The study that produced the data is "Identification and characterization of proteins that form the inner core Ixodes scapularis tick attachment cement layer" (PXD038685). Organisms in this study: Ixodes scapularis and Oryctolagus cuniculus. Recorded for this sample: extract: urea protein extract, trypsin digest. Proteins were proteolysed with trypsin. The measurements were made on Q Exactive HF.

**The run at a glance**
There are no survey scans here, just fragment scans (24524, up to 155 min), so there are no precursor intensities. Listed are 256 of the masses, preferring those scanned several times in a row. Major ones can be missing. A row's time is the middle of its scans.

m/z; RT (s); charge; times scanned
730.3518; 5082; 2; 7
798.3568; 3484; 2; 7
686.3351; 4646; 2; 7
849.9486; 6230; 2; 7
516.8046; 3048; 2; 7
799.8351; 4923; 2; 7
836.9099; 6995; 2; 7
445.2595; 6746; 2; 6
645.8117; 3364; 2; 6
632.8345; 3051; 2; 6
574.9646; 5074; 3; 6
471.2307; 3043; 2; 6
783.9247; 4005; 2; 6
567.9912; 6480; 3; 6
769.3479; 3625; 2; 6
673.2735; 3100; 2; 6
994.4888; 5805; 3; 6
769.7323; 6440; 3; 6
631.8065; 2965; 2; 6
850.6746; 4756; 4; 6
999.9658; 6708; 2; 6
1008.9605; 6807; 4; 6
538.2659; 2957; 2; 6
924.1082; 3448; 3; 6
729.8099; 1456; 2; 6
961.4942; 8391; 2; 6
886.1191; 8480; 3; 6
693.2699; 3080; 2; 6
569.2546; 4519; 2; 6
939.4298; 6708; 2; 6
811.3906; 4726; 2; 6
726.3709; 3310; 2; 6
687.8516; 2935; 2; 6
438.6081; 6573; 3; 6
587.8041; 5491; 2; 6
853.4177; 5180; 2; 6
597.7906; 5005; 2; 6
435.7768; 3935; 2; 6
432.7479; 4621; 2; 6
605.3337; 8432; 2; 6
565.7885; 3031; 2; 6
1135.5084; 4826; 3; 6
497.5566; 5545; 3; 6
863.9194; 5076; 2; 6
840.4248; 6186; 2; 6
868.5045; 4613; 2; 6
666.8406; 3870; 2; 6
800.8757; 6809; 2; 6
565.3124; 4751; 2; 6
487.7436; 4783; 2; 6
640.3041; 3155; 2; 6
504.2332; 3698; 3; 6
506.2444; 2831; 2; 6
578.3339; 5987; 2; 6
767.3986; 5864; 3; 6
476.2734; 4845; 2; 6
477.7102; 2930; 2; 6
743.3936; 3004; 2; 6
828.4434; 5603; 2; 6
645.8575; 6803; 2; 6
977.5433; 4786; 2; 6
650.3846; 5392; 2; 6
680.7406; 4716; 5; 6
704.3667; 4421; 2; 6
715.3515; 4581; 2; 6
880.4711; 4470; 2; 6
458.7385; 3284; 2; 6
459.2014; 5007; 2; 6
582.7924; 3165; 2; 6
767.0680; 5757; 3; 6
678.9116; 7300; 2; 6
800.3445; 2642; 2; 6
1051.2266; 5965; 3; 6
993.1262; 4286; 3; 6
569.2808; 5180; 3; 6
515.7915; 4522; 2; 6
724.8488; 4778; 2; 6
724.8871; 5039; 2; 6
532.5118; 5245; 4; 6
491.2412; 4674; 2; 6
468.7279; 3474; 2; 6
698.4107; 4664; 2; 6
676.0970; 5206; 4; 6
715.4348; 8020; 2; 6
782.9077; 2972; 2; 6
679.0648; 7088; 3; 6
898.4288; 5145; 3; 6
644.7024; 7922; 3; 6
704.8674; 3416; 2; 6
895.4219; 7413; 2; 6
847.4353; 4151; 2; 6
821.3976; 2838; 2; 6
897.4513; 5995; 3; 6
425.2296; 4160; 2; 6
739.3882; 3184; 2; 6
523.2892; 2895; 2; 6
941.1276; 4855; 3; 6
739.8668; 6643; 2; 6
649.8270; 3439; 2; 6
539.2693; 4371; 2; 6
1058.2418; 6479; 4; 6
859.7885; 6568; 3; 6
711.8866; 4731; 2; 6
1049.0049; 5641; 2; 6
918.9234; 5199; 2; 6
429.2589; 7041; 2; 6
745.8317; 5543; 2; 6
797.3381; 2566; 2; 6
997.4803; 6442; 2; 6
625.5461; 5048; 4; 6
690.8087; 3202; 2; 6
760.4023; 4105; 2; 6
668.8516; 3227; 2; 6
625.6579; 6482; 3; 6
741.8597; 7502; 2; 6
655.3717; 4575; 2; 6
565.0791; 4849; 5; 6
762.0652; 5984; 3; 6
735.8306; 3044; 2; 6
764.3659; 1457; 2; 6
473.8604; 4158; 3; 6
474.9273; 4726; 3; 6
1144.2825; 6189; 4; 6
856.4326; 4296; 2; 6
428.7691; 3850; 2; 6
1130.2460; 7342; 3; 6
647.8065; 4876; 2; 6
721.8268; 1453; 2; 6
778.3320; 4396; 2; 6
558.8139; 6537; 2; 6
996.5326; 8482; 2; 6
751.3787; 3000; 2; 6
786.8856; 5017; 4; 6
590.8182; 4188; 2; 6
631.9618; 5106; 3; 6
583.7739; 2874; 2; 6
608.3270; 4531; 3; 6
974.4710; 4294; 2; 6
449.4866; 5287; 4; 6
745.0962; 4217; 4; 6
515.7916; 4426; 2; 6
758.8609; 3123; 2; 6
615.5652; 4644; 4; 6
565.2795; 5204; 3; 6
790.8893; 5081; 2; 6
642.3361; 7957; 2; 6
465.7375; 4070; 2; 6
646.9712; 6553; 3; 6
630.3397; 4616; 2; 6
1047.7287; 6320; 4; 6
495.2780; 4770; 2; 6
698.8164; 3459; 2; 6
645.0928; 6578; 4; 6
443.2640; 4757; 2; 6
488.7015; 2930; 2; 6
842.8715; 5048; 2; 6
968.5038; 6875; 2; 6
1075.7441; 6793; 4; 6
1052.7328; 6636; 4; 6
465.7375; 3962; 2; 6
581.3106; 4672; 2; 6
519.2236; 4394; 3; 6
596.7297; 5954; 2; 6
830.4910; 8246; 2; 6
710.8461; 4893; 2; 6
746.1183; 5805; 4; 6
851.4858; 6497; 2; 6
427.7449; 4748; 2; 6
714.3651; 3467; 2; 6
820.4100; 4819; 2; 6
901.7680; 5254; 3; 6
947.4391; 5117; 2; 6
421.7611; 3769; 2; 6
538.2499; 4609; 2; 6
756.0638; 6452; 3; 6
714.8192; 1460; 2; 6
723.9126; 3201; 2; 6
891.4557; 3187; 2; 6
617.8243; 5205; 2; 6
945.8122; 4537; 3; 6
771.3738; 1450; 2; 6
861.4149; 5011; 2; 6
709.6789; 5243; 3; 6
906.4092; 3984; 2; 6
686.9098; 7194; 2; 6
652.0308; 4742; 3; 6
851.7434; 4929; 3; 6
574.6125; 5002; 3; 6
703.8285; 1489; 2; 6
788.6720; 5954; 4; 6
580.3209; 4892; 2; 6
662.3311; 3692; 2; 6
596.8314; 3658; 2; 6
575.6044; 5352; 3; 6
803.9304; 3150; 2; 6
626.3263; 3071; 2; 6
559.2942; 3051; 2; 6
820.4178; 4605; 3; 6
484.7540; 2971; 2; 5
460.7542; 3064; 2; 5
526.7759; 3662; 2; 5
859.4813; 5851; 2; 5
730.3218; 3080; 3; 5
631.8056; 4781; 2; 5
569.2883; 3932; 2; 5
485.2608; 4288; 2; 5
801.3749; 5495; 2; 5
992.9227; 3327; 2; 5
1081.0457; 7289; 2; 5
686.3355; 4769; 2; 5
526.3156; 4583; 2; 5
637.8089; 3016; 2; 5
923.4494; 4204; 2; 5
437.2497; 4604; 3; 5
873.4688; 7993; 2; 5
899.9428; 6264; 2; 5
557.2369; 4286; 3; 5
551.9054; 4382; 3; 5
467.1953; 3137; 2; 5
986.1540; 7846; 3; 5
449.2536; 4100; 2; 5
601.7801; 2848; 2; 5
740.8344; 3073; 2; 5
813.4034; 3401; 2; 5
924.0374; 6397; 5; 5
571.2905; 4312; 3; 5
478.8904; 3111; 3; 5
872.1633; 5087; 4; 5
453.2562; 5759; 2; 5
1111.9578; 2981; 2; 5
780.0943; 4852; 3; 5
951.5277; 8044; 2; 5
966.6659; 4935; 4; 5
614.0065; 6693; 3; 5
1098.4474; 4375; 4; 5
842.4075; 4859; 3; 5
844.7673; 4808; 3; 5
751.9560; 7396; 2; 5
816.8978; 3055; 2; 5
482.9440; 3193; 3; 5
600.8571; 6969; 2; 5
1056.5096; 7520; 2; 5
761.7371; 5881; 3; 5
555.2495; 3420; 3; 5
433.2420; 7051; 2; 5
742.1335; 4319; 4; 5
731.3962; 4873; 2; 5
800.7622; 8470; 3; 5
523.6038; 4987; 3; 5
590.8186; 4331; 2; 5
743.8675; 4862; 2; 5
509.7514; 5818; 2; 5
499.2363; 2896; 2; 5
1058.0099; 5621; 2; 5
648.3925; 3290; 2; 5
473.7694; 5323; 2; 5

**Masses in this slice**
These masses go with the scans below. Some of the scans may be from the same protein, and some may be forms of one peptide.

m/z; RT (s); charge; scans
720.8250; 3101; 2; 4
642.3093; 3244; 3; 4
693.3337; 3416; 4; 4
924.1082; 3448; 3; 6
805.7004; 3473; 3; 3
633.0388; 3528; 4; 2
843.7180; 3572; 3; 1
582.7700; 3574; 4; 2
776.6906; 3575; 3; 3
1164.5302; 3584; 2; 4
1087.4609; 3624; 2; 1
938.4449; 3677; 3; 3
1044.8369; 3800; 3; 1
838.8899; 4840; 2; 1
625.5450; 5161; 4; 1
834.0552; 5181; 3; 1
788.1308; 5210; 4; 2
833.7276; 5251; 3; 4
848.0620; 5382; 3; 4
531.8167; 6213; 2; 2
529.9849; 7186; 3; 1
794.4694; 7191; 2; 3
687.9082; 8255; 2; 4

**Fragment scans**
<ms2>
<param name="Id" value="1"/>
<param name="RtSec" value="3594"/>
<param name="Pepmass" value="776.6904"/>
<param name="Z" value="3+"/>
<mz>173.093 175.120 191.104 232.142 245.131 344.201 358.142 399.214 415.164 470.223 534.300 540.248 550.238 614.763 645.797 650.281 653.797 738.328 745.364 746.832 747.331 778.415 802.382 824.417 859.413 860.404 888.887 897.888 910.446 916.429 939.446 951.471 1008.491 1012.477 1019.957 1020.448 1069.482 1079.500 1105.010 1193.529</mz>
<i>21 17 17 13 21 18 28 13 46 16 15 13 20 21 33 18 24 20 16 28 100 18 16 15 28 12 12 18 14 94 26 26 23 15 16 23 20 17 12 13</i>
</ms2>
Possible identities: {"IKGHEC[Carbamidomethyl]VDC[Carbamidomethyl]EAQETHPFVAT": "90%"}
From: Putative vitellogenin-2 (A0A4D5RG15)
Ion assignments: 173.093 [y2-18]; 191.104 [y2]; 344.201 [int PFV]; 470.223 [b8(2+)]; 534.300 [y5]; 550.238 [b9(2+)]; 614.763 [b10(2+)]; 650.281 [b11(2+)]; 824.417 [b7]; 888.887 [b15-18(2+)]; 897.888 [b15(2+)]; 939.446 [b8]; 1012.477 [y9-17]; 1019.957 [b17(2+)]; 1069.482 [b18(2+)]; 1105.010 [b19(2+)]

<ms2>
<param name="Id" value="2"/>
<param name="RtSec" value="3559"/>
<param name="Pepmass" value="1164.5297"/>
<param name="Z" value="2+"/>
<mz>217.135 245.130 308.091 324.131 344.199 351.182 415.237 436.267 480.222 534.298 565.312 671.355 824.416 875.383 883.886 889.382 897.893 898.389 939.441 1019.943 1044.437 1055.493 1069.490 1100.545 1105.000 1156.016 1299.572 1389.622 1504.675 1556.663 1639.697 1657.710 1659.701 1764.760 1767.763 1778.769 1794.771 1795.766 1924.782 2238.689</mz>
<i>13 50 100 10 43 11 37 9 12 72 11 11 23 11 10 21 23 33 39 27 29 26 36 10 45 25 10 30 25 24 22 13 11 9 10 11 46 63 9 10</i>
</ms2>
Same neutral mass as scan 1, in a different charge state. The peaks in common include that scan's b7, b8, b15(2+), b17(2+), b18(2+), b19(2+) and y5.
Possible identities: {"IKGHEC[Carbamidomethyl]VDC[Carbamidomethyl]EAQETHPFVAT": "99%"}
From: Putative vitellogenin-2 (A0A4D5RG15)
Ion assignments: 217.135 [int PF-28]; 245.130 [int PF]; 324.131 [int GHE]; 344.199 [int PFV]; 415.237 [int PFVA]; 436.267 [b4]; 534.298 [y5]; 565.312 [b5]; 671.355 [y6]; 824.416 [b7]; 889.382 [b15-17(2+)]; 897.893 [b15(2+)]; 898.389 [b15(2+) M+1]; 939.441 [b8]; 1019.943 [b17(2+)]; 1069.490 [b18(2+)]; 1100.545 [y10]; 1105.000 [b19(2+)]; 1156.016 [parent-17(2+)]; 1299.572 [b11]; 1389.622 [y12]; 1504.675 [y13]; 1556.663 [b13]; 1639.697 [b14-18]; 1657.710 [b14]; 1794.771 [b15]; 1795.766 [b15 M+1]

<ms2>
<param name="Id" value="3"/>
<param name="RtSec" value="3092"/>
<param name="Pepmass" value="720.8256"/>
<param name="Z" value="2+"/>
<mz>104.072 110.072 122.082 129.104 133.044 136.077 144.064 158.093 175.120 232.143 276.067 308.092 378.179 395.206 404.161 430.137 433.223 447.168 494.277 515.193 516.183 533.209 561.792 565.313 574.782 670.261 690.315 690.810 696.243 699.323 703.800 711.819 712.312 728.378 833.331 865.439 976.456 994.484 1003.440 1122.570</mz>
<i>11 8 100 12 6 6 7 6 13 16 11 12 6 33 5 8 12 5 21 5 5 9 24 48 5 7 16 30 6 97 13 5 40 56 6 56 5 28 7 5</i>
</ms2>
Possible identities: {"[Carbamyl]-C[Carbamidomethyl]DKEHYAVYGR": "65%", "C[Carbamidomethyl]DK[Carbamyl]EHYAVYGR": "25%"}
From: Putative vitellogenin-2 (A0A4D5RG15)
Ion assignments, taking the likeliest candidate: 110.072 [immonium H]; 133.044 [immonium C(cam)]; 136.077 [immonium Y]; 158.093 [y1-17]; 175.120 [y1]; 232.143 [y2]; 378.179 [y3-17]; 395.206 [y3]; 433.223 [y7(2+)]; 447.168 [b3]; 494.277 [y4]; 561.792 [y9(2+)]; 565.313 [y5]; 696.243 [b5-17]; 711.819 [parent-18(2+)]; 712.312 [parent-17(2+)]; 728.378 [y6]; 865.439 [y7]; 994.484 [y8]; 1122.570 [y9]

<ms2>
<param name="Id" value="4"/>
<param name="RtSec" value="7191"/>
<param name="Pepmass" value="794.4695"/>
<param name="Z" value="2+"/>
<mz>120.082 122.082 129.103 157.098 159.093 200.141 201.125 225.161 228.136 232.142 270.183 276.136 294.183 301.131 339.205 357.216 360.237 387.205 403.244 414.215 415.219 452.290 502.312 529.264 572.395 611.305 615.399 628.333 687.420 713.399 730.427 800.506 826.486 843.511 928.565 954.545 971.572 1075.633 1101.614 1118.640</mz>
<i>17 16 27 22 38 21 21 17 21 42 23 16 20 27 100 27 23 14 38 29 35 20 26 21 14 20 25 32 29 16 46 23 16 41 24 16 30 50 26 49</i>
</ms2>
Possible identities: {"GVLSIFQLDLVK[Carbamyl]GR": "90%"}
From: Putative vitellogenin-2 (A0A4D5RG15)
Ion assignments: 120.082 [immonium F]; 129.103 [a2]; 157.098 [b2]; 201.125 [int LS]; 232.142 [y2]; 270.183 [b3]; 276.136 [int FQ]; 339.205 [b4-18]; 357.216 [b4]; 403.244 [y3]; 452.290 [b5-18]; 502.312 [y4]; 615.399 [y5]; 713.399 [y6-17]; 730.427 [y6]; 826.486 [y7-17]; 843.511 [y7]; 954.545 [y8-17]; 971.572 [y8]; 1101.614 [y9-17]; 1118.640 [y9]

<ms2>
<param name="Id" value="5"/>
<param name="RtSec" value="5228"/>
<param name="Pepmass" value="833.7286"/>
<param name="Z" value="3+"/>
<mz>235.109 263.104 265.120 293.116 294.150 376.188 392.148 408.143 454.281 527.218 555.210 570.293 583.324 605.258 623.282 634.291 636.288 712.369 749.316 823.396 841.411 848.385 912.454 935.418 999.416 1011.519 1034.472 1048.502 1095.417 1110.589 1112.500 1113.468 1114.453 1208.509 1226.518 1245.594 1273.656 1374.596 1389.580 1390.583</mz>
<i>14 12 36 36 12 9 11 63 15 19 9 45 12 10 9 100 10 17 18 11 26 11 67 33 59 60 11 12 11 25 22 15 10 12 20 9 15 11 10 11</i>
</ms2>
Possible identities: {"EEGLHGNC[Carbamidomethyl]DTLYVVAEEEGHLK": "90%"}
From: Putative vitellogenin-2 (A0A4D5RG15)
Ion assignments: 454.281 [y4]; 583.324 [y5]; 623.282 [b6]; 712.369 [y6]; 823.396 [y7-18]; 841.411 [y7]; 912.454 [y8]; 1011.519 [y9]; 1095.417 [b10-18]; 1110.589 [y10]; 1208.509 [b11-18]; 1226.518 [b11]; 1273.656 [y11]; 1389.580 [b12]; 1390.583 [b12 M+1]
Likely interfering peptide: YEDFLSYDPNEM[Oxidation]K/2 at m/z 833.86, with 293.116 [b2]; 294.150 [y2]; 408.143 [b3]; 555.210 [b4]; 634.291 [y5]; 749.316 [y6]; 999.416 [y8]; 1112.500 [y9]; 1374.596 [y11]

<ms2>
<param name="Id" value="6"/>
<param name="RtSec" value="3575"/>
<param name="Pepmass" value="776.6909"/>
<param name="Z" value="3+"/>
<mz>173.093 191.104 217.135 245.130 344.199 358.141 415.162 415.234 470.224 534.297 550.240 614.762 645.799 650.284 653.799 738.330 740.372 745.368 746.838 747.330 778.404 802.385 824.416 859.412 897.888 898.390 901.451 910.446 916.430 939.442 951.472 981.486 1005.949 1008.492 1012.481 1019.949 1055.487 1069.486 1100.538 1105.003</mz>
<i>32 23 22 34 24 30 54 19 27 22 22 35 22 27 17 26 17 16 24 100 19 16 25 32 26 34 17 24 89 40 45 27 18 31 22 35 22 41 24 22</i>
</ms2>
The same precursor as scan 1 and at about the same time. The peaks in common include scan 1's b10(2+), b11(2+), b15(2+), b17(2+), b18(2+), b19(2+), y2 and y5.
Possible identities: {"IKGHEC[Carbamidomethyl]VDC[Carbamidomethyl]EAQETHPFVAT": "99%"}
From: Putative vitellogenin-2 (A0A4D5RG15)
Ion assignments: 173.093 [y2-18]; 191.104 [y2]; 344.199 [int PFV]; 415.234 [int PFVA]; 470.224 [b8(2+)]; 534.297 [y5]; 550.240 [b9(2+)]; 614.762 [b10(2+)]; 650.284 [b11(2+)]; 824.416 [b7]; 897.888 [b15(2+)]; 898.390 [b15(2+) M+1]; 901.451 [y8]; 939.442 [b8]; 1012.481 [y9-17]; 1019.949 [b17(2+)]; 1069.486 [b18(2+)]; 1100.538 [y10]; 1105.003 [b19(2+)]

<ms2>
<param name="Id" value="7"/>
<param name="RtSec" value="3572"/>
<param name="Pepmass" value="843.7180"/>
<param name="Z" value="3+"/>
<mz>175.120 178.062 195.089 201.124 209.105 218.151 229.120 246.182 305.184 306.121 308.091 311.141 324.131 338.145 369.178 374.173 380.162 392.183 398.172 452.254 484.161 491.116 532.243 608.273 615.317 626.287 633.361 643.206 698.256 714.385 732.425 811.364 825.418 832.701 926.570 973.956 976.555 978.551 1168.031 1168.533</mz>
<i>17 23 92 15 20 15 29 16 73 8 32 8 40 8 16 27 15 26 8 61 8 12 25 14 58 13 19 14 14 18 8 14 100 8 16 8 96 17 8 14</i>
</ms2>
Possible identities: {"GHEC[Carbamidomethyl]VDC[Carbamidomethyl]EAQETHPFVATSQVK": "90%"}
From: Putative vitellogenin-2 (A0A4D5RG15)
Ion assignments: 195.089 [b2]; 246.182 [y2]; 306.121 [b3-18]; 324.131 [b3]; 484.161 [b4]; 633.361 [y6]; 698.256 [b6]; 732.425 [y7]; 973.956 [y17(2+)]; 976.555 [y9]; 1168.031 [y20(2+)]; 1168.533 [y20(2+) M+1]

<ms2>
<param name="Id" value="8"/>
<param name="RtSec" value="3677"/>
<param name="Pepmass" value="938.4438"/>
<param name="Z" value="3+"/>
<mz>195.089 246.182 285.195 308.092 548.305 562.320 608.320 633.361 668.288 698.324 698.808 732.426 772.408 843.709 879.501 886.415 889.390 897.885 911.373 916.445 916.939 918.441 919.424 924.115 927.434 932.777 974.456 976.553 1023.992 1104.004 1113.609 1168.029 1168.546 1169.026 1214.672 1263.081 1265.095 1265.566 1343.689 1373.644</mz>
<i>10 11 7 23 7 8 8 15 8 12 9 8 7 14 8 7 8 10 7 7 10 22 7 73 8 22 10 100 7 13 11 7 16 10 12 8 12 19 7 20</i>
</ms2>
Possible identities: {"IK[Carbamyl]GHEC[Carbamidomethyl]VDC[Carbamidomethyl]EAQETHPFVATSQVK": "50%", "[Carbamyl]-IKGHEC[Carbamidomethyl]VDC[Carbamidomethyl]EAQETHPFVATSQVK": "40%"}
From: Putative vitellogenin-2 (A0A4D5RG15)
Ion assignments, taking the likeliest candidate: 195.089 [int GH]; 246.182 [y2]; 285.195 [b2]; 548.305 [y10-18(2+)]; 562.320 [y5]; 608.320 [b5]; 633.361 [y6]; 732.426 [y7]; 879.501 [y8]; 916.445 [y16(2+)]; 916.939 [y16(2+) M+1]; 932.777 [parent-17(3+)]; 976.553 [y9]; 1113.609 [y10]; 1168.029 [y20(2+)]; 1214.672 [y11]; 1343.689 [y12]

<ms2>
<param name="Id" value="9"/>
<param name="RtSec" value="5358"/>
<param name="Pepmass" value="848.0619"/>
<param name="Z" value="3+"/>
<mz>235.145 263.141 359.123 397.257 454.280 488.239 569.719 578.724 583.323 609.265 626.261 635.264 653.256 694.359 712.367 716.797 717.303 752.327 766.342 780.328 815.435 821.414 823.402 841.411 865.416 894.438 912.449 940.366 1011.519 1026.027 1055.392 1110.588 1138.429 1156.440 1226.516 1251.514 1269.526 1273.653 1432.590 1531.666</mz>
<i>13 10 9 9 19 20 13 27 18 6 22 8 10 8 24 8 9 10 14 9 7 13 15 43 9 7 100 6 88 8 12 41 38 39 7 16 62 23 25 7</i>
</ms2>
Compared with scan 5, the neutral mass is about 43.00 Da heavier. Shared peaks include scan 5's y4, y5, y6, y7, y8, y9, y10 and y11. Moved by the same mass: scan 5's b11 to 1269.526, b12 to 1432.590.
Possible identities: {"[Carbamyl]-EEGLHGNC[Carbamidomethyl]DTLYVVAEEEGHLK": "80%", "something unlisted": "20%"}
From: Putative vitellogenin-2 (A0A4D5RG15), if the peptide is right
Ion assignments: 235.145 [int YV-28]; 263.141 [int YV]; 359.123 [b3]; 397.257 [y3]; 454.280 [y4]; 569.719 [b10-18(2+)]; 578.724 [b10(2+)]; 583.323 [y5]; 609.265 [b5]; 626.261 [b11-18(2+)]; 635.264 [b11(2+)]; 694.359 [y6-18]; 712.367 [y6]; 716.797 [b12(2+)]; 717.303 [b12(2+) M+1]; 780.328 [b7]; 823.402 [y7-18]; 841.411 [y7]; 894.438 [y8-18]; 912.449 [y8]; 940.366 [b8]; 1011.519 [y9]; 1055.392 [b9]; 1110.588 [y10]; 1138.429 [b10-18]; 1156.440 [b10]; 1251.514 [b11-18]; 1269.526 [b11]; 1273.653 [y11]; 1432.590 [b12]; 1531.666 [b13]

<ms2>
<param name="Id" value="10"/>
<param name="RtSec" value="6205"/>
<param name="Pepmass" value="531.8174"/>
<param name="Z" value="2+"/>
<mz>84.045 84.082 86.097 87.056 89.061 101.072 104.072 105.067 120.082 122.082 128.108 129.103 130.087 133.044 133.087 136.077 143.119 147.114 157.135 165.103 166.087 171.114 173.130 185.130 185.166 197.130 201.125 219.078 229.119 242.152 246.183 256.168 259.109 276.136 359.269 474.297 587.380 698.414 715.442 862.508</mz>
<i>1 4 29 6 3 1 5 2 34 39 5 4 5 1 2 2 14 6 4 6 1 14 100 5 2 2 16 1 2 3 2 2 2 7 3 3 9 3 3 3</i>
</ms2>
Possible identities: {"SIFQLDLVK": "99%"}
From: Putative vitellogenin-2 (A0A4D5RG15)
Ion assignments: 84.045 [immonium Q-17]; 84.082 [immonium K-17]; 86.097 [immonium L/I]; 101.072 [immonium Q]; 120.082 [immonium F]; 129.103 [y1-18]; 130.087 [y1-17]; 147.114 [y1]; 173.130 [a2]; 201.125 [b2]; 229.119 [int LD]; 242.152 [int QL]; 246.183 [y2]; 276.136 [int FQ]; 359.269 [y3]; 474.297 [y4]; 587.380 [y5]; 698.414 [y6-17]; 715.442 [y6]; 862.508 [y7]

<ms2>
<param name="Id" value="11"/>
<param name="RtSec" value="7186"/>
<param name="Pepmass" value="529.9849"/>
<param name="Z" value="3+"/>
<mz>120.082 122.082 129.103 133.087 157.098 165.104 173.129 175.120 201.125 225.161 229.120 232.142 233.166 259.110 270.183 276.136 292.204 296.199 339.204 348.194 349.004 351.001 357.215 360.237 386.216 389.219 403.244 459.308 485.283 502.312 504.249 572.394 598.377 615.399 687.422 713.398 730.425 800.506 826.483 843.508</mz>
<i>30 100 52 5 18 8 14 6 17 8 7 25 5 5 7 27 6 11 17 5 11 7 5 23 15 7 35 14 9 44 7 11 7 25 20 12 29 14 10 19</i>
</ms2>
Same neutral mass as scan 4, in a different charge state and at about the same time. The peaks in common include that scan's b3, b4, y2, y3, y4, y5, y6 and y7.
Possible identities: {"GVLSIFQLDLVK[Carbamyl]GR": "90%"}
From: Putative vitellogenin-2 (A0A4D5RG15)
Ion assignments: 120.082 [immonium F]; 129.103 [a2]; 157.098 [b2]; 173.129 [int LS-28]; 175.120 [y1]; 201.125 [int LS]; 229.120 [int LD]; 232.142 [y2]; 270.183 [b3]; 276.136 [int FQ]; 339.204 [b4-18]; 348.194 [int SIF]; 357.215 [b4]; 386.216 [y3-17]; 389.219 [int IFQ]; 403.244 [y3]; 485.283 [y4-17]; 502.312 [y4]; 504.249 [int FQLD]; 598.377 [y5-17]; 615.399 [y5]; 713.398 [y6-17]; 730.425 [y6]; 826.483 [y7-17]; 843.508 [y7]

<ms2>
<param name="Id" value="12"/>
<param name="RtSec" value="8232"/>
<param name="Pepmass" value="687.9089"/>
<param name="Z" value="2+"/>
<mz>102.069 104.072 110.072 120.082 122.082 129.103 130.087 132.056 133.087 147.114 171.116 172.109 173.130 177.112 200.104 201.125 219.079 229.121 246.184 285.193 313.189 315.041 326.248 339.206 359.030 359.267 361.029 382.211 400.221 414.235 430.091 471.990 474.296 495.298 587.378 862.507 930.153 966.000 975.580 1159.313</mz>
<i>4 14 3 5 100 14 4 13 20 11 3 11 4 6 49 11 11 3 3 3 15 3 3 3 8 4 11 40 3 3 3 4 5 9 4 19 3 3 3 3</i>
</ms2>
Compared with scan 10, the neutral mass is about 312.18 Da heavier. Shared peaks include that scan's y1, y2, y3, y4, y5 and y7.
Possible identities: {"[Carbamyl]-GVLSIFQLDLVK": "90%"}
From: Putative vitellogenin-2 (A0A4D5RG15)
Ion assignments: 120.082 [immonium F]; 129.103 [y1-18]; 130.087 [y1-17]; 147.114 [y1]; 172.109 [a2]; 173.130 [int LS-28]; 200.104 [b2]; 201.125 [int LS]; 229.121 [int LD]; 246.184 [y2]; 285.193 [a3]; 313.189 [b3]; 359.267 [y3]; 382.211 [b4-18]; 400.221 [b4]; 474.296 [y4]; 495.298 [b5-18]; 587.378 [y5]; 862.507 [y7]

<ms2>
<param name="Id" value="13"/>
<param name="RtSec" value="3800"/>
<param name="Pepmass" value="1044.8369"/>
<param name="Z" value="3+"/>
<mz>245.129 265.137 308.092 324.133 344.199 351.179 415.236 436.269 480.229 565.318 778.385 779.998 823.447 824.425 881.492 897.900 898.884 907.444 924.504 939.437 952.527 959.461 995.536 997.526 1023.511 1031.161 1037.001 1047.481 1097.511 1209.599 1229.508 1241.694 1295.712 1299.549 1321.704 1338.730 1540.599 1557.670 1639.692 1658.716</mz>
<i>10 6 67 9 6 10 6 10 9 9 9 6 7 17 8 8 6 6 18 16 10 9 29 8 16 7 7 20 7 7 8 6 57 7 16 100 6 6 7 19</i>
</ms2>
Possible identities: {"IKGHEC[Carbamidomethyl]VDC[Carbamidomethyl]EAQETHPFVATSQVK[Carbamyl]YR": "40%", "something unlisted": "60%"}
From: Putative vitellogenin-2 (A0A4D5RG15), if the peptide is right
Ion assignments: 245.129 [int PF]; 324.133 [int GHE]; 344.199 [int PFV]; 415.236 [int PFVA]; 436.269 [b4]; 565.318 [b5]; 823.447 [y6]; 824.425 [b7]; 897.900 [b15(2+)]; 924.504 [y7]; 939.437 [b8]; 995.536 [y8]; 1097.511 [y18(2+)]; 1241.694 [y10]; 1299.549 [b11]; 1321.704 [y11-17]; 1338.730 [y11]; 1639.692 [b14-18]

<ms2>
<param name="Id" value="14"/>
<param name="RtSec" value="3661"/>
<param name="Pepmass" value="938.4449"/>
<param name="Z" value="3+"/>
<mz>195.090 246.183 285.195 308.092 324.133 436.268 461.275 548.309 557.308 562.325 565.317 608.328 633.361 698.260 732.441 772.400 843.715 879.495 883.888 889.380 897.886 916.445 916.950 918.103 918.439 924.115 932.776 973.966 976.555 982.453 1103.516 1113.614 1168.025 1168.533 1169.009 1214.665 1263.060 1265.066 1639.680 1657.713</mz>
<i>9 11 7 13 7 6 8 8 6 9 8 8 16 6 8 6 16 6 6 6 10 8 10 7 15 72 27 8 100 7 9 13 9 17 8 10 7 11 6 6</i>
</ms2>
Compared with scan 7, this peptide measures about 284.18 Da heavier. Shared peaks include that scan's y2, y6, y7, y9, y17(2+) and y20(2+). Shifted by that mass: that scan's b6 to 982.453 (b8 here).
Possible identities: {"IK[Carbamyl]GHEC[Carbamidomethyl]VDC[Carbamidomethyl]EAQETHPFVATSQVK": "55%", "[Carbamyl]-IKGHEC[Carbamidomethyl]VDC[Carbamidomethyl]EAQETHPFVATSQVK": "30%"}
From: Putative vitellogenin-2 (A0A4D5RG15)
Ion assignments, taking the likeliest candidate: 195.090 [int GH]; 246.183 [y2]; 285.195 [b2]; 324.133 [int GHE]; 461.275 [y4]; 548.309 [y10-18(2+)]; 557.308 [y10(2+)]; 562.325 [y5]; 608.328 [b5]; 633.361 [y6]; 732.441 [y7]; 843.715 [y22(3+)]; 879.495 [y8]; 916.445 [y16(2+)]; 916.950 [y16(2+) M+1]; 932.776 [parent-17(3+)]; 973.966 [y17(2+)]; 976.555 [y9]; 982.453 [b8]; 1103.516 [y19(2+)]; 1113.614 [y10]; 1168.025 [y20(2+)]; 1168.533 [b20-17(2+)]; 1214.665 [y11]; 1265.066 [y22(2+)]

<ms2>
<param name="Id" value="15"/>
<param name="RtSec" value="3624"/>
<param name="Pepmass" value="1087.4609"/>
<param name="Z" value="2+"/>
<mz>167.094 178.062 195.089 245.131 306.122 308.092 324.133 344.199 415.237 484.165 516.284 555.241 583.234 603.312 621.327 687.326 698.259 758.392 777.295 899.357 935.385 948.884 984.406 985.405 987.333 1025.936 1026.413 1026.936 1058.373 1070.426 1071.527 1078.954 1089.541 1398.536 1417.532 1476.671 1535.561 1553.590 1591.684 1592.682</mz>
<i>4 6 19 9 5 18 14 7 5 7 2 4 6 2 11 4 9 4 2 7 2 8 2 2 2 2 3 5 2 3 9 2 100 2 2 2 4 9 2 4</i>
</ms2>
Relative to scan 7, the neutral mass is about 355.22 Da lighter. Shared peaks include that scan's b2, b3, b4 and b6. Moved by the same mass: that scan's y9 to 621.327 (y6 here).
Possible identities: {"GHEC[Carbamidomethyl]VDC[Carbamidomethyl]EAQETHPFVATS": "99%"}
From: Putative vitellogenin-2 (A0A4D5RG15)
Ion assignments: 167.094 [a2]; 195.089 [b2]; 245.131 [int PF]; 306.122 [b3-18]; 324.133 [b3]; 344.199 [int PFV]; 415.237 [int PFVA]; 484.165 [b4]; 516.284 [int PFVAT]; 555.241 [a5]; 583.234 [b5]; 603.312 [y6-18]; 621.327 [y6]; 698.259 [b6]; 758.392 [y7]; 777.295 [b13(2+)]; 899.357 [b15(2+)]; 948.884 [b16(2+)]; 984.406 [b17(2+)]; 987.333 [b8]; 1025.936 [b18-18(2+)]; 1026.413 [b18-17(2+)]; 1058.373 [b9]; 1078.954 [parent-17(2+)]; 1398.536 [b12-18]; 1476.671 [y13]; 1535.561 [b13-18]; 1553.590 [b13]; 1591.684 [y14]; 1592.682 [y14 M+1]

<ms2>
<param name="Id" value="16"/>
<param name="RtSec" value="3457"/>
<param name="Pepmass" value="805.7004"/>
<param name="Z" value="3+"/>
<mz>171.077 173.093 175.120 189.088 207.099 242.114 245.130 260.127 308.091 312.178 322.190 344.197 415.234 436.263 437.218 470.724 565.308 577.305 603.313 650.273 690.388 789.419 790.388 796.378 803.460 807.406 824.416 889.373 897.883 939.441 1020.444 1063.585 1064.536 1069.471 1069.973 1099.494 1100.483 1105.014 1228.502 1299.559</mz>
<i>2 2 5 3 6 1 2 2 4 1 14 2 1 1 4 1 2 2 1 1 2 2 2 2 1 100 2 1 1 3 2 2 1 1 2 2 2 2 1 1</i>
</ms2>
Compared with scan 6, this peptide measures about 87.03 Da heavier. Recurring here: scan 6's b7, b8, b11(2+), b15(2+), b18(2+) and b19(2+).
Possible identities: {"IKGHEC[Carbamidomethyl]VDC[Carbamidomethyl]EAQETHPFVATS": "90%"}
From: Putative vitellogenin-2 (A0A4D5RG15)
Ion assignments: 189.088 [y2-18]; 207.099 [y2]; 260.127 [y3-18]; 436.263 [b4]; 565.308 [b5]; 603.313 [y6-18]; 650.273 [b11(2+)]; 824.416 [b7]; 889.373 [b15-17(2+)]; 897.883 [b15(2+)]; 939.441 [b8]; 1069.471 [b18(2+)]; 1069.973 [b18(2+) M+1]; 1099.494 [y10-17]; 1105.014 [b19(2+)]; 1228.502 [b10]; 1299.559 [b11]

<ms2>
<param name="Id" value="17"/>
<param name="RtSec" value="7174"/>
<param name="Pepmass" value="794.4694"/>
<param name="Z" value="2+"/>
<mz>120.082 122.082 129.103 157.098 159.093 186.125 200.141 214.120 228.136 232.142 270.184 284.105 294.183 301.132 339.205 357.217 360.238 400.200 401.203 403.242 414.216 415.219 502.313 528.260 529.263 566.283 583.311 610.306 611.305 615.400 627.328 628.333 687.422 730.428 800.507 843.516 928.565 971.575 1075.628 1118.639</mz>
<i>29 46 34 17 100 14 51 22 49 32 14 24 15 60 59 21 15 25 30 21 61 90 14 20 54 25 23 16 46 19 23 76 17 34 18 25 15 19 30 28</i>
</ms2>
The same precursor as scan 4 and at about the same time. The peaks in common include that scan's y2, y3, y4, y5, y6, y7, y8 and y9.
Possible identities: {"GVLSIFQLDLVK[Carbamyl]GR": "90%"}
From: Putative vitellogenin-2 (A0A4D5RG15)
Ion assignments: 120.082 [immonium F]; 129.103 [a2]; 157.098 [b2]; 232.142 [y2]; 270.184 [b3]; 339.205 [b4-18]; 357.217 [b4]; 403.242 [y3]; 502.313 [y4]; 615.400 [y5]; 730.428 [y6]; 843.516 [y7]; 971.575 [y8]; 1118.639 [y9]

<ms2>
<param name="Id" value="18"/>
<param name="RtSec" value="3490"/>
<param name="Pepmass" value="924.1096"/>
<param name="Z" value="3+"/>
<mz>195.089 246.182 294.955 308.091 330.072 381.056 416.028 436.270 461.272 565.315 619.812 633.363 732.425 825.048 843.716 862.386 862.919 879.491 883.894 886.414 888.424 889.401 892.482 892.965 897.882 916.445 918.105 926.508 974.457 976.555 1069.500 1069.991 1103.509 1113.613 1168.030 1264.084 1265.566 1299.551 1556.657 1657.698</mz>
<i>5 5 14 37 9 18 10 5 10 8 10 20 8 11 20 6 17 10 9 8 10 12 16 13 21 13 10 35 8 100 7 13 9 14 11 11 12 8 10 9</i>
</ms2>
Relative to scan 7, the neutral mass is about 241.17 Da heavier. Recurring here: scan 7's y2, y6, y7, y9 and y20(2+). Moved by the same mass: scan 7's b2 to 436.270 (b4 here), b3 to 565.315 (b5 here).
Possible identities: {"IKGHEC[Carbamidomethyl]VDC[Carbamidomethyl]EAQETHPFVATSQVK": "99%"}
From: Putative vitellogenin-2 (A0A4D5RG15)
Ion assignments: 195.089 [int GH]; 246.182 [y2]; 436.270 [b4]; 461.272 [y4]; 565.315 [b5]; 633.363 [y6]; 732.425 [y7]; 843.716 [y22(3+)]; 879.491 [y8]; 886.414 [y23(3+)]; 897.882 [b15(2+)]; 916.445 [y16(2+)]; 918.105 [parent-18(3+)]; 976.555 [y9]; 1069.500 [b18(2+)]; 1103.509 [y19(2+)]; 1113.613 [y10]; 1168.030 [y20(2+)]; 1299.551 [b11]; 1556.657 [b13]; 1657.698 [b14]

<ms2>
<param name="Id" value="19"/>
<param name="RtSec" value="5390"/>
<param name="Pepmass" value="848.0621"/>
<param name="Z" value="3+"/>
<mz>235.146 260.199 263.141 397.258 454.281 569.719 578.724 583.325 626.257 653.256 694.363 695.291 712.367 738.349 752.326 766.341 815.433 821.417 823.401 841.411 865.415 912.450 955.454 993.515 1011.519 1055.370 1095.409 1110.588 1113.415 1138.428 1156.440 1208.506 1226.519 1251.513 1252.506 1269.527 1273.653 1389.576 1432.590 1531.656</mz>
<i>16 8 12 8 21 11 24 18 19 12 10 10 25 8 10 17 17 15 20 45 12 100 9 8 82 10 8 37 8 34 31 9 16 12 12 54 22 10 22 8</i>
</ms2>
Compared with scan 5, this peptide measures about 43.00 Da heavier. The peaks in common include scan 5's y4, y5, y6, y7, y8, y9, y10 and y11. Moved by the same mass: that scan's b11 to 1269.527, b12 to 1432.590.
Possible identities: {"[Carbamyl]-EEGLHGNC[Carbamidomethyl]DTLYVVAEEEGHLK": "70%", "something unlisted": "30%"}
From: Putative vitellogenin-2 (A0A4D5RG15), if the peptide is right
Ion assignments: 235.146 [int YV-28]; 260.199 [y2]; 263.141 [int YV]; 397.258 [y3]; 454.281 [y4]; 569.719 [b10-18(2+)]; 578.724 [b10(2+)]; 583.325 [y5]; 626.257 [b11-18(2+)]; 694.363 [y6-18]; 712.367 [y6]; 766.341 [b13(2+)]; 823.401 [y7-18]; 841.411 [y7]; 912.450 [y8]; 993.515 [y9-18]; 1011.519 [y9]; 1110.588 [y10]; 1138.428 [b10-18]; 1156.440 [b10]; 1251.513 [b11-18]; 1252.506 [b11-17]; 1269.527 [b11]; 1273.653 [y11]; 1432.590 [b12]; 1531.656 [b13]

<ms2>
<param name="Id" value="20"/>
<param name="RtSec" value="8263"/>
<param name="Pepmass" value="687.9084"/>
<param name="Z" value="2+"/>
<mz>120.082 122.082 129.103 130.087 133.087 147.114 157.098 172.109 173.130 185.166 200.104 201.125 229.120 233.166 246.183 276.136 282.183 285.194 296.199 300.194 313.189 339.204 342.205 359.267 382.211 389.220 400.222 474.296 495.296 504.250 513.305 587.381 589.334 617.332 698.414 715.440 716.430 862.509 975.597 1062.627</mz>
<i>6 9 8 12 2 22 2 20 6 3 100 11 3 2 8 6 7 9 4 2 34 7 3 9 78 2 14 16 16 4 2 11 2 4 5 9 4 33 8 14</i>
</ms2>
The same precursor as scan 12. The peaks in common include that scan's b3, b4, y1, y2, y3, y4, y5 and y7.
Possible identities: {"[Carbamyl]-GVLSIFQLDLVK": "90%"}
From: Putative vitellogenin-2 (A0A4D5RG15)
Ion assignments: 120.082 [immonium F]; 129.103 [y1-18]; 130.087 [y1-17]; 147.114 [y1]; 172.109 [a2]; 173.130 [int LS-28]; 200.104 [b2]; 201.125 [int LS]; 229.120 [int LD]; 246.183 [y2]; 276.136 [int FQ]; 282.183 [int VLS-18]; 285.194 [a3]; 300.194 [int VLS]; 313.189 [b3]; 342.205 [int LDL]; 359.267 [y3]; 382.211 [b4-18]; 389.220 [int IFQ]; 400.222 [b4]; 474.296 [y4]; 495.296 [b5-18]; 504.250 [int FQLD]; 513.305 [b5]; 587.381 [y5]; 698.414 [y6-17]; 715.440 [y6]; 862.509 [y7]; 975.597 [y8]; 1062.627 [y9]

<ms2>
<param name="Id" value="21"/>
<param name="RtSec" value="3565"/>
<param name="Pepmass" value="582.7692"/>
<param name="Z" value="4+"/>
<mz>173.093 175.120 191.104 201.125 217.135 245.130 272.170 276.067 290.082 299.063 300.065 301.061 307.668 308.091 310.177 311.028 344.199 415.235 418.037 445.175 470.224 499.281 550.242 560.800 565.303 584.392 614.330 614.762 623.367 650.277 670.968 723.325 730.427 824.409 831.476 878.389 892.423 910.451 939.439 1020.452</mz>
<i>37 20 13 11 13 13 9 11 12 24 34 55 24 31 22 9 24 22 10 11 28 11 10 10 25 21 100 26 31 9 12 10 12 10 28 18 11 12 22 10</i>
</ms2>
Same neutral mass as scan 1, in a different charge state and at about the same time. Recurring here: scan 1's b7, b8, b8(2+), b9(2+), b10(2+), b11(2+) and y2.
Possible identities: {"IKGHEC[Carbamidomethyl]VDC[Carbamidomethyl]EAQETHPFVAT": "90%"}
From: Putative vitellogenin-2 (A0A4D5RG15)
Ion assignments: 173.093 [y2-18]; 191.104 [y2]; 344.199 [int PFV]; 415.235 [int PFVA]; 470.224 [b8(2+)]; 550.242 [b9(2+)]; 565.303 [b5]; 614.762 [b10(2+)]; 650.277 [b11(2+)]; 824.409 [b7]; 939.439 [b8]

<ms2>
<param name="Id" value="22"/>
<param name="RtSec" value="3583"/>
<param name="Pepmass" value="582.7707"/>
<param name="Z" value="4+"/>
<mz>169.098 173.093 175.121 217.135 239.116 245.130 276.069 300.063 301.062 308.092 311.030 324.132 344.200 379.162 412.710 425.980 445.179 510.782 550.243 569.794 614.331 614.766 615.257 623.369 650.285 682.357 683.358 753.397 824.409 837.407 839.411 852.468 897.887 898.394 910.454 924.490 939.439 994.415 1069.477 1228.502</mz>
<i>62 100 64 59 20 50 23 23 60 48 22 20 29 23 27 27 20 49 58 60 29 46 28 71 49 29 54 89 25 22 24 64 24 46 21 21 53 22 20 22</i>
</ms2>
The same neutral mass as scan 6, at another charge and at about the same time. Shared peaks include scan 6's b7, b8, b9(2+), b10(2+), b11(2+), b15(2+) and b18(2+).
Possible identities: {"IKGHEC[Carbamidomethyl]VDC[Carbamidomethyl]EAQETHPFVAT": "80%", "something unlisted": "20%"}
From: Putative vitellogenin-2 (A0A4D5RG15), if the peptide is right
Ion assignments: 173.093 [y2-18]; 324.132 [int GHE]; 344.200 [int PFV]; 412.710 [b7(2+)]; 550.243 [b9(2+)]; 614.766 [b10(2+)]; 650.285 [b11(2+)]; 824.409 [b7]; 897.887 [b15(2+)]; 898.394 [b15(2+) M+1]; 939.439 [b8]; 1069.477 [b18(2+)]; 1228.502 [b10]

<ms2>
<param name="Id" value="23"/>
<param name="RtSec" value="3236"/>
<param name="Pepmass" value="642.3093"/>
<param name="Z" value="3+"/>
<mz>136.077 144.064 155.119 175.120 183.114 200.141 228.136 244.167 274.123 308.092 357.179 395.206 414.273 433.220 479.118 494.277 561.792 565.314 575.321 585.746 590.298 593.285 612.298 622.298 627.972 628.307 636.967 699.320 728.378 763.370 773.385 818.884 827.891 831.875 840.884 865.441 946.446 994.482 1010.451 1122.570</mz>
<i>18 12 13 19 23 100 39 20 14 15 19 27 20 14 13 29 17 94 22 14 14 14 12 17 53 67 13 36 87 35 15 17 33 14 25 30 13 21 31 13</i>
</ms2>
Possible identities: {"NLEK[Carbamyl]C[Carbamidomethyl]DKEHYAVYGR": "50%", "[Carbamyl]-NLEKC[Carbamidomethyl]DKEHYAVYGR": "35%", "something unlisted": "15%"}
From: Putative vitellogenin-2 (A0A4D5RG15)
Ion assignments, taking the likeliest candidate: 136.077 [immonium Y]; 175.120 [y1]; 200.141 [a2]; 228.136 [b2]; 357.179 [b3]; 395.206 [y3]; 433.220 [y7(2+)]; 494.277 [y4]; 561.792 [y9(2+)]; 565.314 [y5]; 699.320 [y11(2+)]; 728.378 [y6]; 840.884 [y13-17(2+)]; 865.441 [y7]; 994.482 [y8]; 1122.570 [y9]

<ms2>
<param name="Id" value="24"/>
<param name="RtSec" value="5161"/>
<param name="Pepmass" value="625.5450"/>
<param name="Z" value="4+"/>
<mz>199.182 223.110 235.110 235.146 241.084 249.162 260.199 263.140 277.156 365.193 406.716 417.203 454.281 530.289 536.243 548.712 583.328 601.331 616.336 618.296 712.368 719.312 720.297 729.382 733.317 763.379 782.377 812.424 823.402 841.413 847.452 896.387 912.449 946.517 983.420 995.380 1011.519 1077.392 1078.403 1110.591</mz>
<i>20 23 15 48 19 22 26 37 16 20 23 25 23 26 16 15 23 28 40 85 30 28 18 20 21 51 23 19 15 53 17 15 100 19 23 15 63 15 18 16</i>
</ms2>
The same neutral mass as scan 5, in a different charge state. Shared peaks include scan 5's y4, y5, y6, y7, y8, y9 and y10.
Possible identities: {"EEGLHGNC[Carbamidomethyl]DTLYVVAEEEGHLK": "90%"}
From: Putative vitellogenin-2 (A0A4D5RG15)
Ion assignments: 241.084 [b2-18]; 260.199 [y2]; 454.281 [y4]; 548.712 [b10-17(2+)]; 583.328 [y5]; 712.368 [y6]; 719.312 [b7-18]; 720.297 [b7-17]; 823.402 [y7-18]; 841.413 [y7]; 912.449 [y8]; 1011.519 [y9]; 1110.591 [y10]

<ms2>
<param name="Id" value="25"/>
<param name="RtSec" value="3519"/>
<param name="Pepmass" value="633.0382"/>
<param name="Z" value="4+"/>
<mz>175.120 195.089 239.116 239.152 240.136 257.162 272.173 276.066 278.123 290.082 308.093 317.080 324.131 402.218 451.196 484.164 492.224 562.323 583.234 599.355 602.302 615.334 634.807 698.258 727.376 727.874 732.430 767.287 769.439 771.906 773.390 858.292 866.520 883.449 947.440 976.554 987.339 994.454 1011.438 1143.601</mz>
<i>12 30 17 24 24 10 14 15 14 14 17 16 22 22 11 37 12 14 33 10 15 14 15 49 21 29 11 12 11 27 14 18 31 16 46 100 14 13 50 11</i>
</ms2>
Same neutral mass as scan 7, in a different charge state. The peaks in common include that scan's b2, b3, b4, b6, y7 and y9.
Possible identities: {"GHEC[Carbamidomethyl]VDC[Carbamidomethyl]EAQETHPFVATSQVK": "90%"}
From: Putative vitellogenin-2 (A0A4D5RG15)
Ion assignments: 195.089 [b2]; 239.116 [int TH]; 276.066 [int DC[Carbamidomethyl]]; 290.082 [int EC[Carbamidomethyl]]; 324.131 [b3]; 484.164 [b4]; 562.323 [y5]; 583.234 [b5]; 698.258 [b6]; 727.376 [y13-18(2+)]; 727.874 [y13-17(2+)]; 732.430 [y7]; 771.906 [y14(2+)]; 858.292 [b7]; 976.554 [y9]; 987.339 [b8]

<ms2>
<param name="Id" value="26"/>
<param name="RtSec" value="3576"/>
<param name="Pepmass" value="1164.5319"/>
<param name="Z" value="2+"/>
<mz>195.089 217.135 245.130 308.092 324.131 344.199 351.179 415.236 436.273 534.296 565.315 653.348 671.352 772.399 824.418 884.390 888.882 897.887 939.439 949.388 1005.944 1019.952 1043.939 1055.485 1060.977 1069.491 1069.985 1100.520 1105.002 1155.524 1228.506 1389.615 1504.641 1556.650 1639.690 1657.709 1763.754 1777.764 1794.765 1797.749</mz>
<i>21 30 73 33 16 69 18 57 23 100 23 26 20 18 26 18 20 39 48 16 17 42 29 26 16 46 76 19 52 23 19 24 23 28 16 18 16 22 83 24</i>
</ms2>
The same neutral mass as scan 1, at another charge and at about the same time. Shared peaks include that scan's b7, b8, b15(2+), b17(2+), b18(2+), b19(2+) and y5.
Possible identities: {"IKGHEC[Carbamidomethyl]VDC[Carbamidomethyl]EAQETHPFVAT": "99%"}
From: Putative vitellogenin-2 (A0A4D5RG15)
Ion assignments: 195.089 [int GH]; 217.135 [int PF-28]; 245.130 [int PF]; 324.131 [int GHE]; 344.199 [int PFV]; 415.236 [int PFVA]; 436.273 [b4]; 534.296 [y5]; 565.315 [b5]; 653.348 [y6-18]; 671.352 [y6]; 772.399 [y7]; 824.418 [b7]; 888.882 [b15-18(2+)]; 897.887 [b15(2+)]; 939.439 [b8]; 1019.952 [b17(2+)]; 1043.939 [y18(2+)]; 1060.977 [b18-17(2+)]; 1069.491 [b18(2+)]; 1069.985 [b18(2+) M+1]; 1100.520 [y10]; 1105.002 [b19(2+)]; 1155.524 [parent-18(2+)]; 1228.506 [b10]; 1389.615 [y12]; 1504.641 [y13]; 1556.650 [b13]; 1639.690 [b14-18]; 1657.709 [b14]; 1763.754 [y15]; 1777.764 [b15-17]; 1794.765 [b15]

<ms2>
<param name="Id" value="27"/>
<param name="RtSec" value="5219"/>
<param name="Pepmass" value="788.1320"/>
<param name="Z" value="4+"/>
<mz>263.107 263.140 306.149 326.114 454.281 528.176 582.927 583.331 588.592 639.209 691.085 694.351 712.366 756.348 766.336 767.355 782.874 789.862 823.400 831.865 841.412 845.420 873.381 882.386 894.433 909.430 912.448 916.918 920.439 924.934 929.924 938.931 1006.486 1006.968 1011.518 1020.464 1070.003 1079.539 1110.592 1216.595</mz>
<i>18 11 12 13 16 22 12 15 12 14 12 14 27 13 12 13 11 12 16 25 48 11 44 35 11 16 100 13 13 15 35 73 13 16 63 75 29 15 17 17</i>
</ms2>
Relative to scan 5, this peptide measures about 650.33 Da heavier. Shared peaks include that scan's y4, y5, y6, y7, y8, y9 and y10.
Possible identities: {"[Gln->pyro-Glu]-QFHVREEGLHGNC[Carbamidomethyl]DTLYVVAEEEGHLK": "99%"}
From: Putative vitellogenin-2 (A0A4D5RG15)
Ion assignments: 263.140 [int YV]; 454.281 [y4]; 583.331 [y5]; 588.592 [b15(3+)]; 694.351 [y6-18]; 712.366 [y6]; 823.400 [y7-18]; 831.865 [b14(2+)]; 841.412 [y7]; 873.381 [b15-18(2+)]; 882.386 [b15(2+)]; 894.433 [y8-18]; 909.430 [b7]; 912.448 [y8]; 929.924 [b16-18(2+)]; 938.931 [b16(2+)]; 1011.518 [y9]; 1020.464 [b17(2+)]; 1070.003 [b18(2+)]; 1079.539 [b9]; 1110.592 [y10]; 1216.595 [b10]

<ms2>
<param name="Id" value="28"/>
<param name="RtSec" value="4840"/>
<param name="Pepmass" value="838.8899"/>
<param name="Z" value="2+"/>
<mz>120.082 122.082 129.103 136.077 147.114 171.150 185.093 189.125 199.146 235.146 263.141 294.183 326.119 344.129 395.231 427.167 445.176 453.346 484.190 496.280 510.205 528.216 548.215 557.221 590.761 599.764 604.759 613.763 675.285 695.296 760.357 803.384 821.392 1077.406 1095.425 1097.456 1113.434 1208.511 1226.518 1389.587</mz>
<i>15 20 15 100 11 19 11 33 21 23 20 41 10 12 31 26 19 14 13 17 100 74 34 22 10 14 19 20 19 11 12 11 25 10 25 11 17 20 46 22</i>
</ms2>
Against scan 5, this peptide measures about 822.40 Da lighter. The peaks in common include scan 5's b11 and b12. Moved by the same mass: that scan's y9 to 189.125 (y2 here).
Possible identities: {"EEGLHGNC[Carbamidomethyl]DTLYVVA": "80%", "something unlisted": "20%"}
From: Putative vitellogenin-2 (A0A4D5RG15), if the peptide is right
Ion assignments: 136.077 [immonium Y]; 189.125 [y2]; 548.215 [b10-18(2+)]; 557.221 [b10(2+)]; 604.759 [b11-18(2+)]; 613.763 [b11(2+)]; 695.296 [b12(2+)]; 1095.425 [b10-18]; 1113.434 [b10]; 1208.511 [b11-18]; 1226.518 [b11]; 1389.587 [b12]

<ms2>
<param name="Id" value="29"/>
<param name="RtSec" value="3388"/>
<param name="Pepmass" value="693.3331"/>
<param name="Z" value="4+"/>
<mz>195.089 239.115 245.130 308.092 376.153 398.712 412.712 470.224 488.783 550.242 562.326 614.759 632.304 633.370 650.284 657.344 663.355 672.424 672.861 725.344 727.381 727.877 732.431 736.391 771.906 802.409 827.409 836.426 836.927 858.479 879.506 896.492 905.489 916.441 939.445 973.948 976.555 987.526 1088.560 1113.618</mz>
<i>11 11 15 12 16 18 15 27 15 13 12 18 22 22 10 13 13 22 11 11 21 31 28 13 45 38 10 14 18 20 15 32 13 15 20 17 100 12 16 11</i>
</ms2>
The same neutral mass as scan 18, at another charge, but 2 min earlier. Recurring here: scan 18's y6, y7, y8, y9, y10 and y16(2+).
Possible identities: {"IKGHEC[Carbamidomethyl]VDC[Carbamidomethyl]EAQETHPFVATSQVK": "90%"}
From: Putative vitellogenin-2 (A0A4D5RG15)
Ion assignments: 195.089 [int GH]; 239.115 [int TH]; 245.130 [int PF]; 412.712 [b7(2+)]; 470.224 [b8(2+)]; 488.783 [y9(2+)]; 550.242 [b9(2+)]; 562.326 [y5]; 614.759 [b10(2+)]; 633.370 [y6]; 650.284 [b11(2+)]; 663.355 [y12-18(2+)]; 725.344 [b6]; 727.381 [y13-18(2+)]; 727.877 [y13-17(2+)]; 732.431 [y7]; 736.391 [y13(2+)]; 771.906 [y14(2+)]; 827.409 [y15-18(2+)]; 836.426 [y15(2+)]; 836.927 [y15(2+) M+1]; 879.506 [y8]; 916.441 [y16(2+)]; 939.445 [b8]; 973.948 [y17(2+)]; 976.555 [y9]; 1113.618 [y10]

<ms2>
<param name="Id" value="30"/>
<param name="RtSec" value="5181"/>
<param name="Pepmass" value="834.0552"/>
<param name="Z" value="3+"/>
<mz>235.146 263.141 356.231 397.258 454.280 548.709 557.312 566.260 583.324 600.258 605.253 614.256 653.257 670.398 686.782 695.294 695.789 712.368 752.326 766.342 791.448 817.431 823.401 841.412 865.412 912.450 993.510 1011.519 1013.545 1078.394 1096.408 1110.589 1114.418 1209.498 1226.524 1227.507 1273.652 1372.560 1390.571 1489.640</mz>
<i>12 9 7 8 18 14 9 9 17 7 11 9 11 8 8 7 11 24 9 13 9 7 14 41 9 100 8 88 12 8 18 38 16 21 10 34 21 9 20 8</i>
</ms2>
Compared with scan 5, this peptide measures about 0.98 Da heavier. The peaks in common include scan 5's y4, y5, y6, y7, y8, y9, y10 and y11. Moved by the same mass: scan 5's b11 to 1227.507, b12 to 1390.571.
Possible identities: {"EEGLHGN[Deamidated]C[Carbamidomethyl]DTLYVVAEEEGHLK": "90%"}
From: Putative vitellogenin-2 (A0A4D5RG15)
Ion assignments: 235.146 [int YV-28]; 263.141 [int YV]; 397.258 [y3]; 454.280 [y4]; 548.709 [b10-18(2+)]; 566.260 [b5]; 583.324 [y5]; 605.253 [b11-18(2+)]; 614.256 [b11(2+)]; 686.782 [b12-18(2+)]; 695.789 [b12(2+)]; 712.368 [y6]; 823.401 [y7-18]; 841.412 [y7]; 912.450 [y8]; 993.510 [y9-18]; 1011.519 [y9]; 1096.408 [b10-18]; 1110.589 [y10]; 1114.418 [b10]; 1209.498 [b11-18]; 1227.507 [b11]; 1273.652 [y11]; 1372.560 [b12-18]; 1390.571 [b12]; 1489.640 [b13]

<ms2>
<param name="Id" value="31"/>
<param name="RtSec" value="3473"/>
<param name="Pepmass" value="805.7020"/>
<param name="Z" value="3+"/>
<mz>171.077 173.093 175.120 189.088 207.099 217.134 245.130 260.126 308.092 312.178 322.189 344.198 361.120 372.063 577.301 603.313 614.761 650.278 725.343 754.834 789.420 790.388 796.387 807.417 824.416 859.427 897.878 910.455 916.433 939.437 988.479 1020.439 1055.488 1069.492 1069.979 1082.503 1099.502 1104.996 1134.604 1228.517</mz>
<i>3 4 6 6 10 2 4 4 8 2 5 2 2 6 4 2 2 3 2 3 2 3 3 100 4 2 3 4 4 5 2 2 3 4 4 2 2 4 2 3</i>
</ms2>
The same precursor as scan 16 and at about the same time. Shared peaks include scan 16's b7, b8, b10, b11(2+), b15(2+), b18(2+), b19(2+) and y2.
Possible identities: {"IKGHEC[Carbamidomethyl]VDC[Carbamidomethyl]EAQETHPFVATS": "99%"}
From: Putative vitellogenin-2 (A0A4D5RG15)
Ion assignments: 189.088 [y2-18]; 207.099 [y2]; 260.126 [y3-18]; 344.198 [int PFV]; 361.120 [int C[Carbamidomethyl]EA]; 603.313 [y6-18]; 614.761 [b10(2+)]; 650.278 [b11(2+)]; 725.343 [b6]; 824.416 [b7]; 859.427 [y8]; 897.878 [b15(2+)]; 939.437 [b8]; 988.479 [y9]; 1069.492 [b18(2+)]; 1099.502 [y10-17]; 1104.996 [b19(2+)]; 1228.517 [b10]

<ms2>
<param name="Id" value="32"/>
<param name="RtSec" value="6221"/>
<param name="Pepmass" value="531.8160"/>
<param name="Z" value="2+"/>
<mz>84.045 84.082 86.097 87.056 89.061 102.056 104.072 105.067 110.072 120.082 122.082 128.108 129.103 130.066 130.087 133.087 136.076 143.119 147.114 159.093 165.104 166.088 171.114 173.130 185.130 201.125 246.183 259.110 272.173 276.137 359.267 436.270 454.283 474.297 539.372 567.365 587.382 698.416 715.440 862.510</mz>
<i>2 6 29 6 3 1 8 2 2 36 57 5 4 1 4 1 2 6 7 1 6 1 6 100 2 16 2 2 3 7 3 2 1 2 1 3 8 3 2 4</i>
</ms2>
Same precursor as scan 10 and at about the same time. Recurring here: scan 10's b2, y1, y2, y3, y4, y5, y6 and y7.
Possible identities: {"SIFQLDLVK": "99%"}
From: Putative vitellogenin-2 (A0A4D5RG15)
Ion assignments: 84.045 [immonium Q-17]; 84.082 [immonium K-17]; 86.097 [immonium L/I]; 120.082 [immonium F]; 129.103 [y1-18]; 130.087 [y1-17]; 147.114 [y1]; 173.130 [a2]; 201.125 [b2]; 246.183 [y2]; 276.137 [int FQ]; 359.267 [y3]; 474.297 [y4]; 587.382 [y5]; 698.416 [y6-17]; 715.440 [y6]; 862.510 [y7]

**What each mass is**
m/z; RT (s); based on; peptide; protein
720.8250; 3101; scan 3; [Carbamyl]-C[Carbamidomethyl]DKEHYAVYGR (site uncertain); Putative vitellogenin-2 (A0A4D5RG15)
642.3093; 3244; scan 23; NLEK[Carbamyl]C[Carbamidomethyl]DKEHYAVYGR (site uncertain); Putative vitellogenin-2 (A0A4D5RG15)
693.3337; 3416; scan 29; IKGHEC[Carbamidomethyl]VDC[Carbamidomethyl]EAQETHPFVATSQVK; Putative vitellogenin-2 (A0A4D5RG15)
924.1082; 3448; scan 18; IKGHEC[Carbamidomethyl]VDC[Carbamidomethyl]EAQETHPFVATSQVK; Putative vitellogenin-2 (A0A4D5RG15)
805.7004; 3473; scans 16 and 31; IKGHEC[Carbamidomethyl]VDC[Carbamidomethyl]EAQETHPFVATS; Putative vitellogenin-2 (A0A4D5RG15)
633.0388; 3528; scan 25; GHEC[Carbamidomethyl]VDC[Carbamidomethyl]EAQETHPFVATSQVK; Putative vitellogenin-2 (A0A4D5RG15)
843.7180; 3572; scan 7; GHEC[Carbamidomethyl]VDC[Carbamidomethyl]EAQETHPFVATSQVK; Putative vitellogenin-2 (A0A4D5RG15)
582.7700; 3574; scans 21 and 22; IKGHEC[Carbamidomethyl]VDC[Carbamidomethyl]EAQETHPFVAT; Putative vitellogenin-2 (A0A4D5RG15)
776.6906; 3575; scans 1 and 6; IKGHEC[Carbamidomethyl]VDC[Carbamidomethyl]EAQETHPFVAT; Putative vitellogenin-2 (A0A4D5RG15)
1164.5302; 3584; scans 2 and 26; IKGHEC[Carbamidomethyl]VDC[Carbamidomethyl]EAQETHPFVAT; Putative vitellogenin-2 (A0A4D5RG15)
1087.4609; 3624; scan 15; GHEC[Carbamidomethyl]VDC[Carbamidomethyl]EAQETHPFVATS; Putative vitellogenin-2 (A0A4D5RG15)
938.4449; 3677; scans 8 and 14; IK[Carbamyl]GHEC[Carbamidomethyl]VDC[Carbamidomethyl]EAQETHPFVATSQVK (site uncertain); Putative vitellogenin-2 (A0A4D5RG15)
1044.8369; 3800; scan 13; IKGHEC[Carbamidomethyl]VDC[Carbamidomethyl]EAQETHPFVATSQVK[Carbamyl]YR (only a guess); Putative vitellogenin-2 (A0A4D5RG15), if the peptide is right
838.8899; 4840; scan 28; EEGLHGNC[Carbamidomethyl]DTLYVVA (uncertain); Putative vitellogenin-2 (A0A4D5RG15), if the peptide is right
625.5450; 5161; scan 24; EEGLHGNC[Carbamidomethyl]DTLYVVAEEEGHLK; Putative vitellogenin-2 (A0A4D5RG15)
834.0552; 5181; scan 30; EEGLHGN[Deamidated]C[Carbamidomethyl]DTLYVVAEEEGHLK; Putative vitellogenin-2 (A0A4D5RG15)
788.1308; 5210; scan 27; [Gln->pyro-Glu]-QFHVREEGLHGNC[Carbamidomethyl]DTLYVVAEEEGHLK; Putative vitellogenin-2 (A0A4D5RG15)
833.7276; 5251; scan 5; EEGLHGNC[Carbamidomethyl]DTLYVVAEEEGHLK; Putative vitellogenin-2 (A0A4D5RG15)
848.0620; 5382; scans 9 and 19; [Carbamyl]-EEGLHGNC[Carbamidomethyl]DTLYVVAEEEGHLK (uncertain); Putative vitellogenin-2 (A0A4D5RG15), if the peptide is right
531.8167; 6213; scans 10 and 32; SIFQLDLVK; Putative vitellogenin-2 (A0A4D5RG15)
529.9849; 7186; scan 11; GVLSIFQLDLVK[Carbamyl]GR; Putative vitellogenin-2 (A0A4D5RG15)
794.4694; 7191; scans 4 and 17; GVLSIFQLDLVK[Carbamyl]GR; Putative vitellogenin-2 (A0A4D5RG15)
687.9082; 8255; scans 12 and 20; [Carbamyl]-GVLSIFQLDLVK; Putative vitellogenin-2 (A0A4D5RG15)

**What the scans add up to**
- Scans 1, 2, 3, 4, 5, 6, 7, 8, 10, 11, 12, 14, 15, 16, 17, 18, 20, 21, 23, 24, 25, 26, 27, 29, 30, 31 and 32: 12 peptides of Putative vitellogenin-2 (A0A4D5RG15). These scans cover residues 129-142, 150-176 and 182-220 of its 1537 residues. Scans 9, 13, 19, 22 and 28 may belong here too.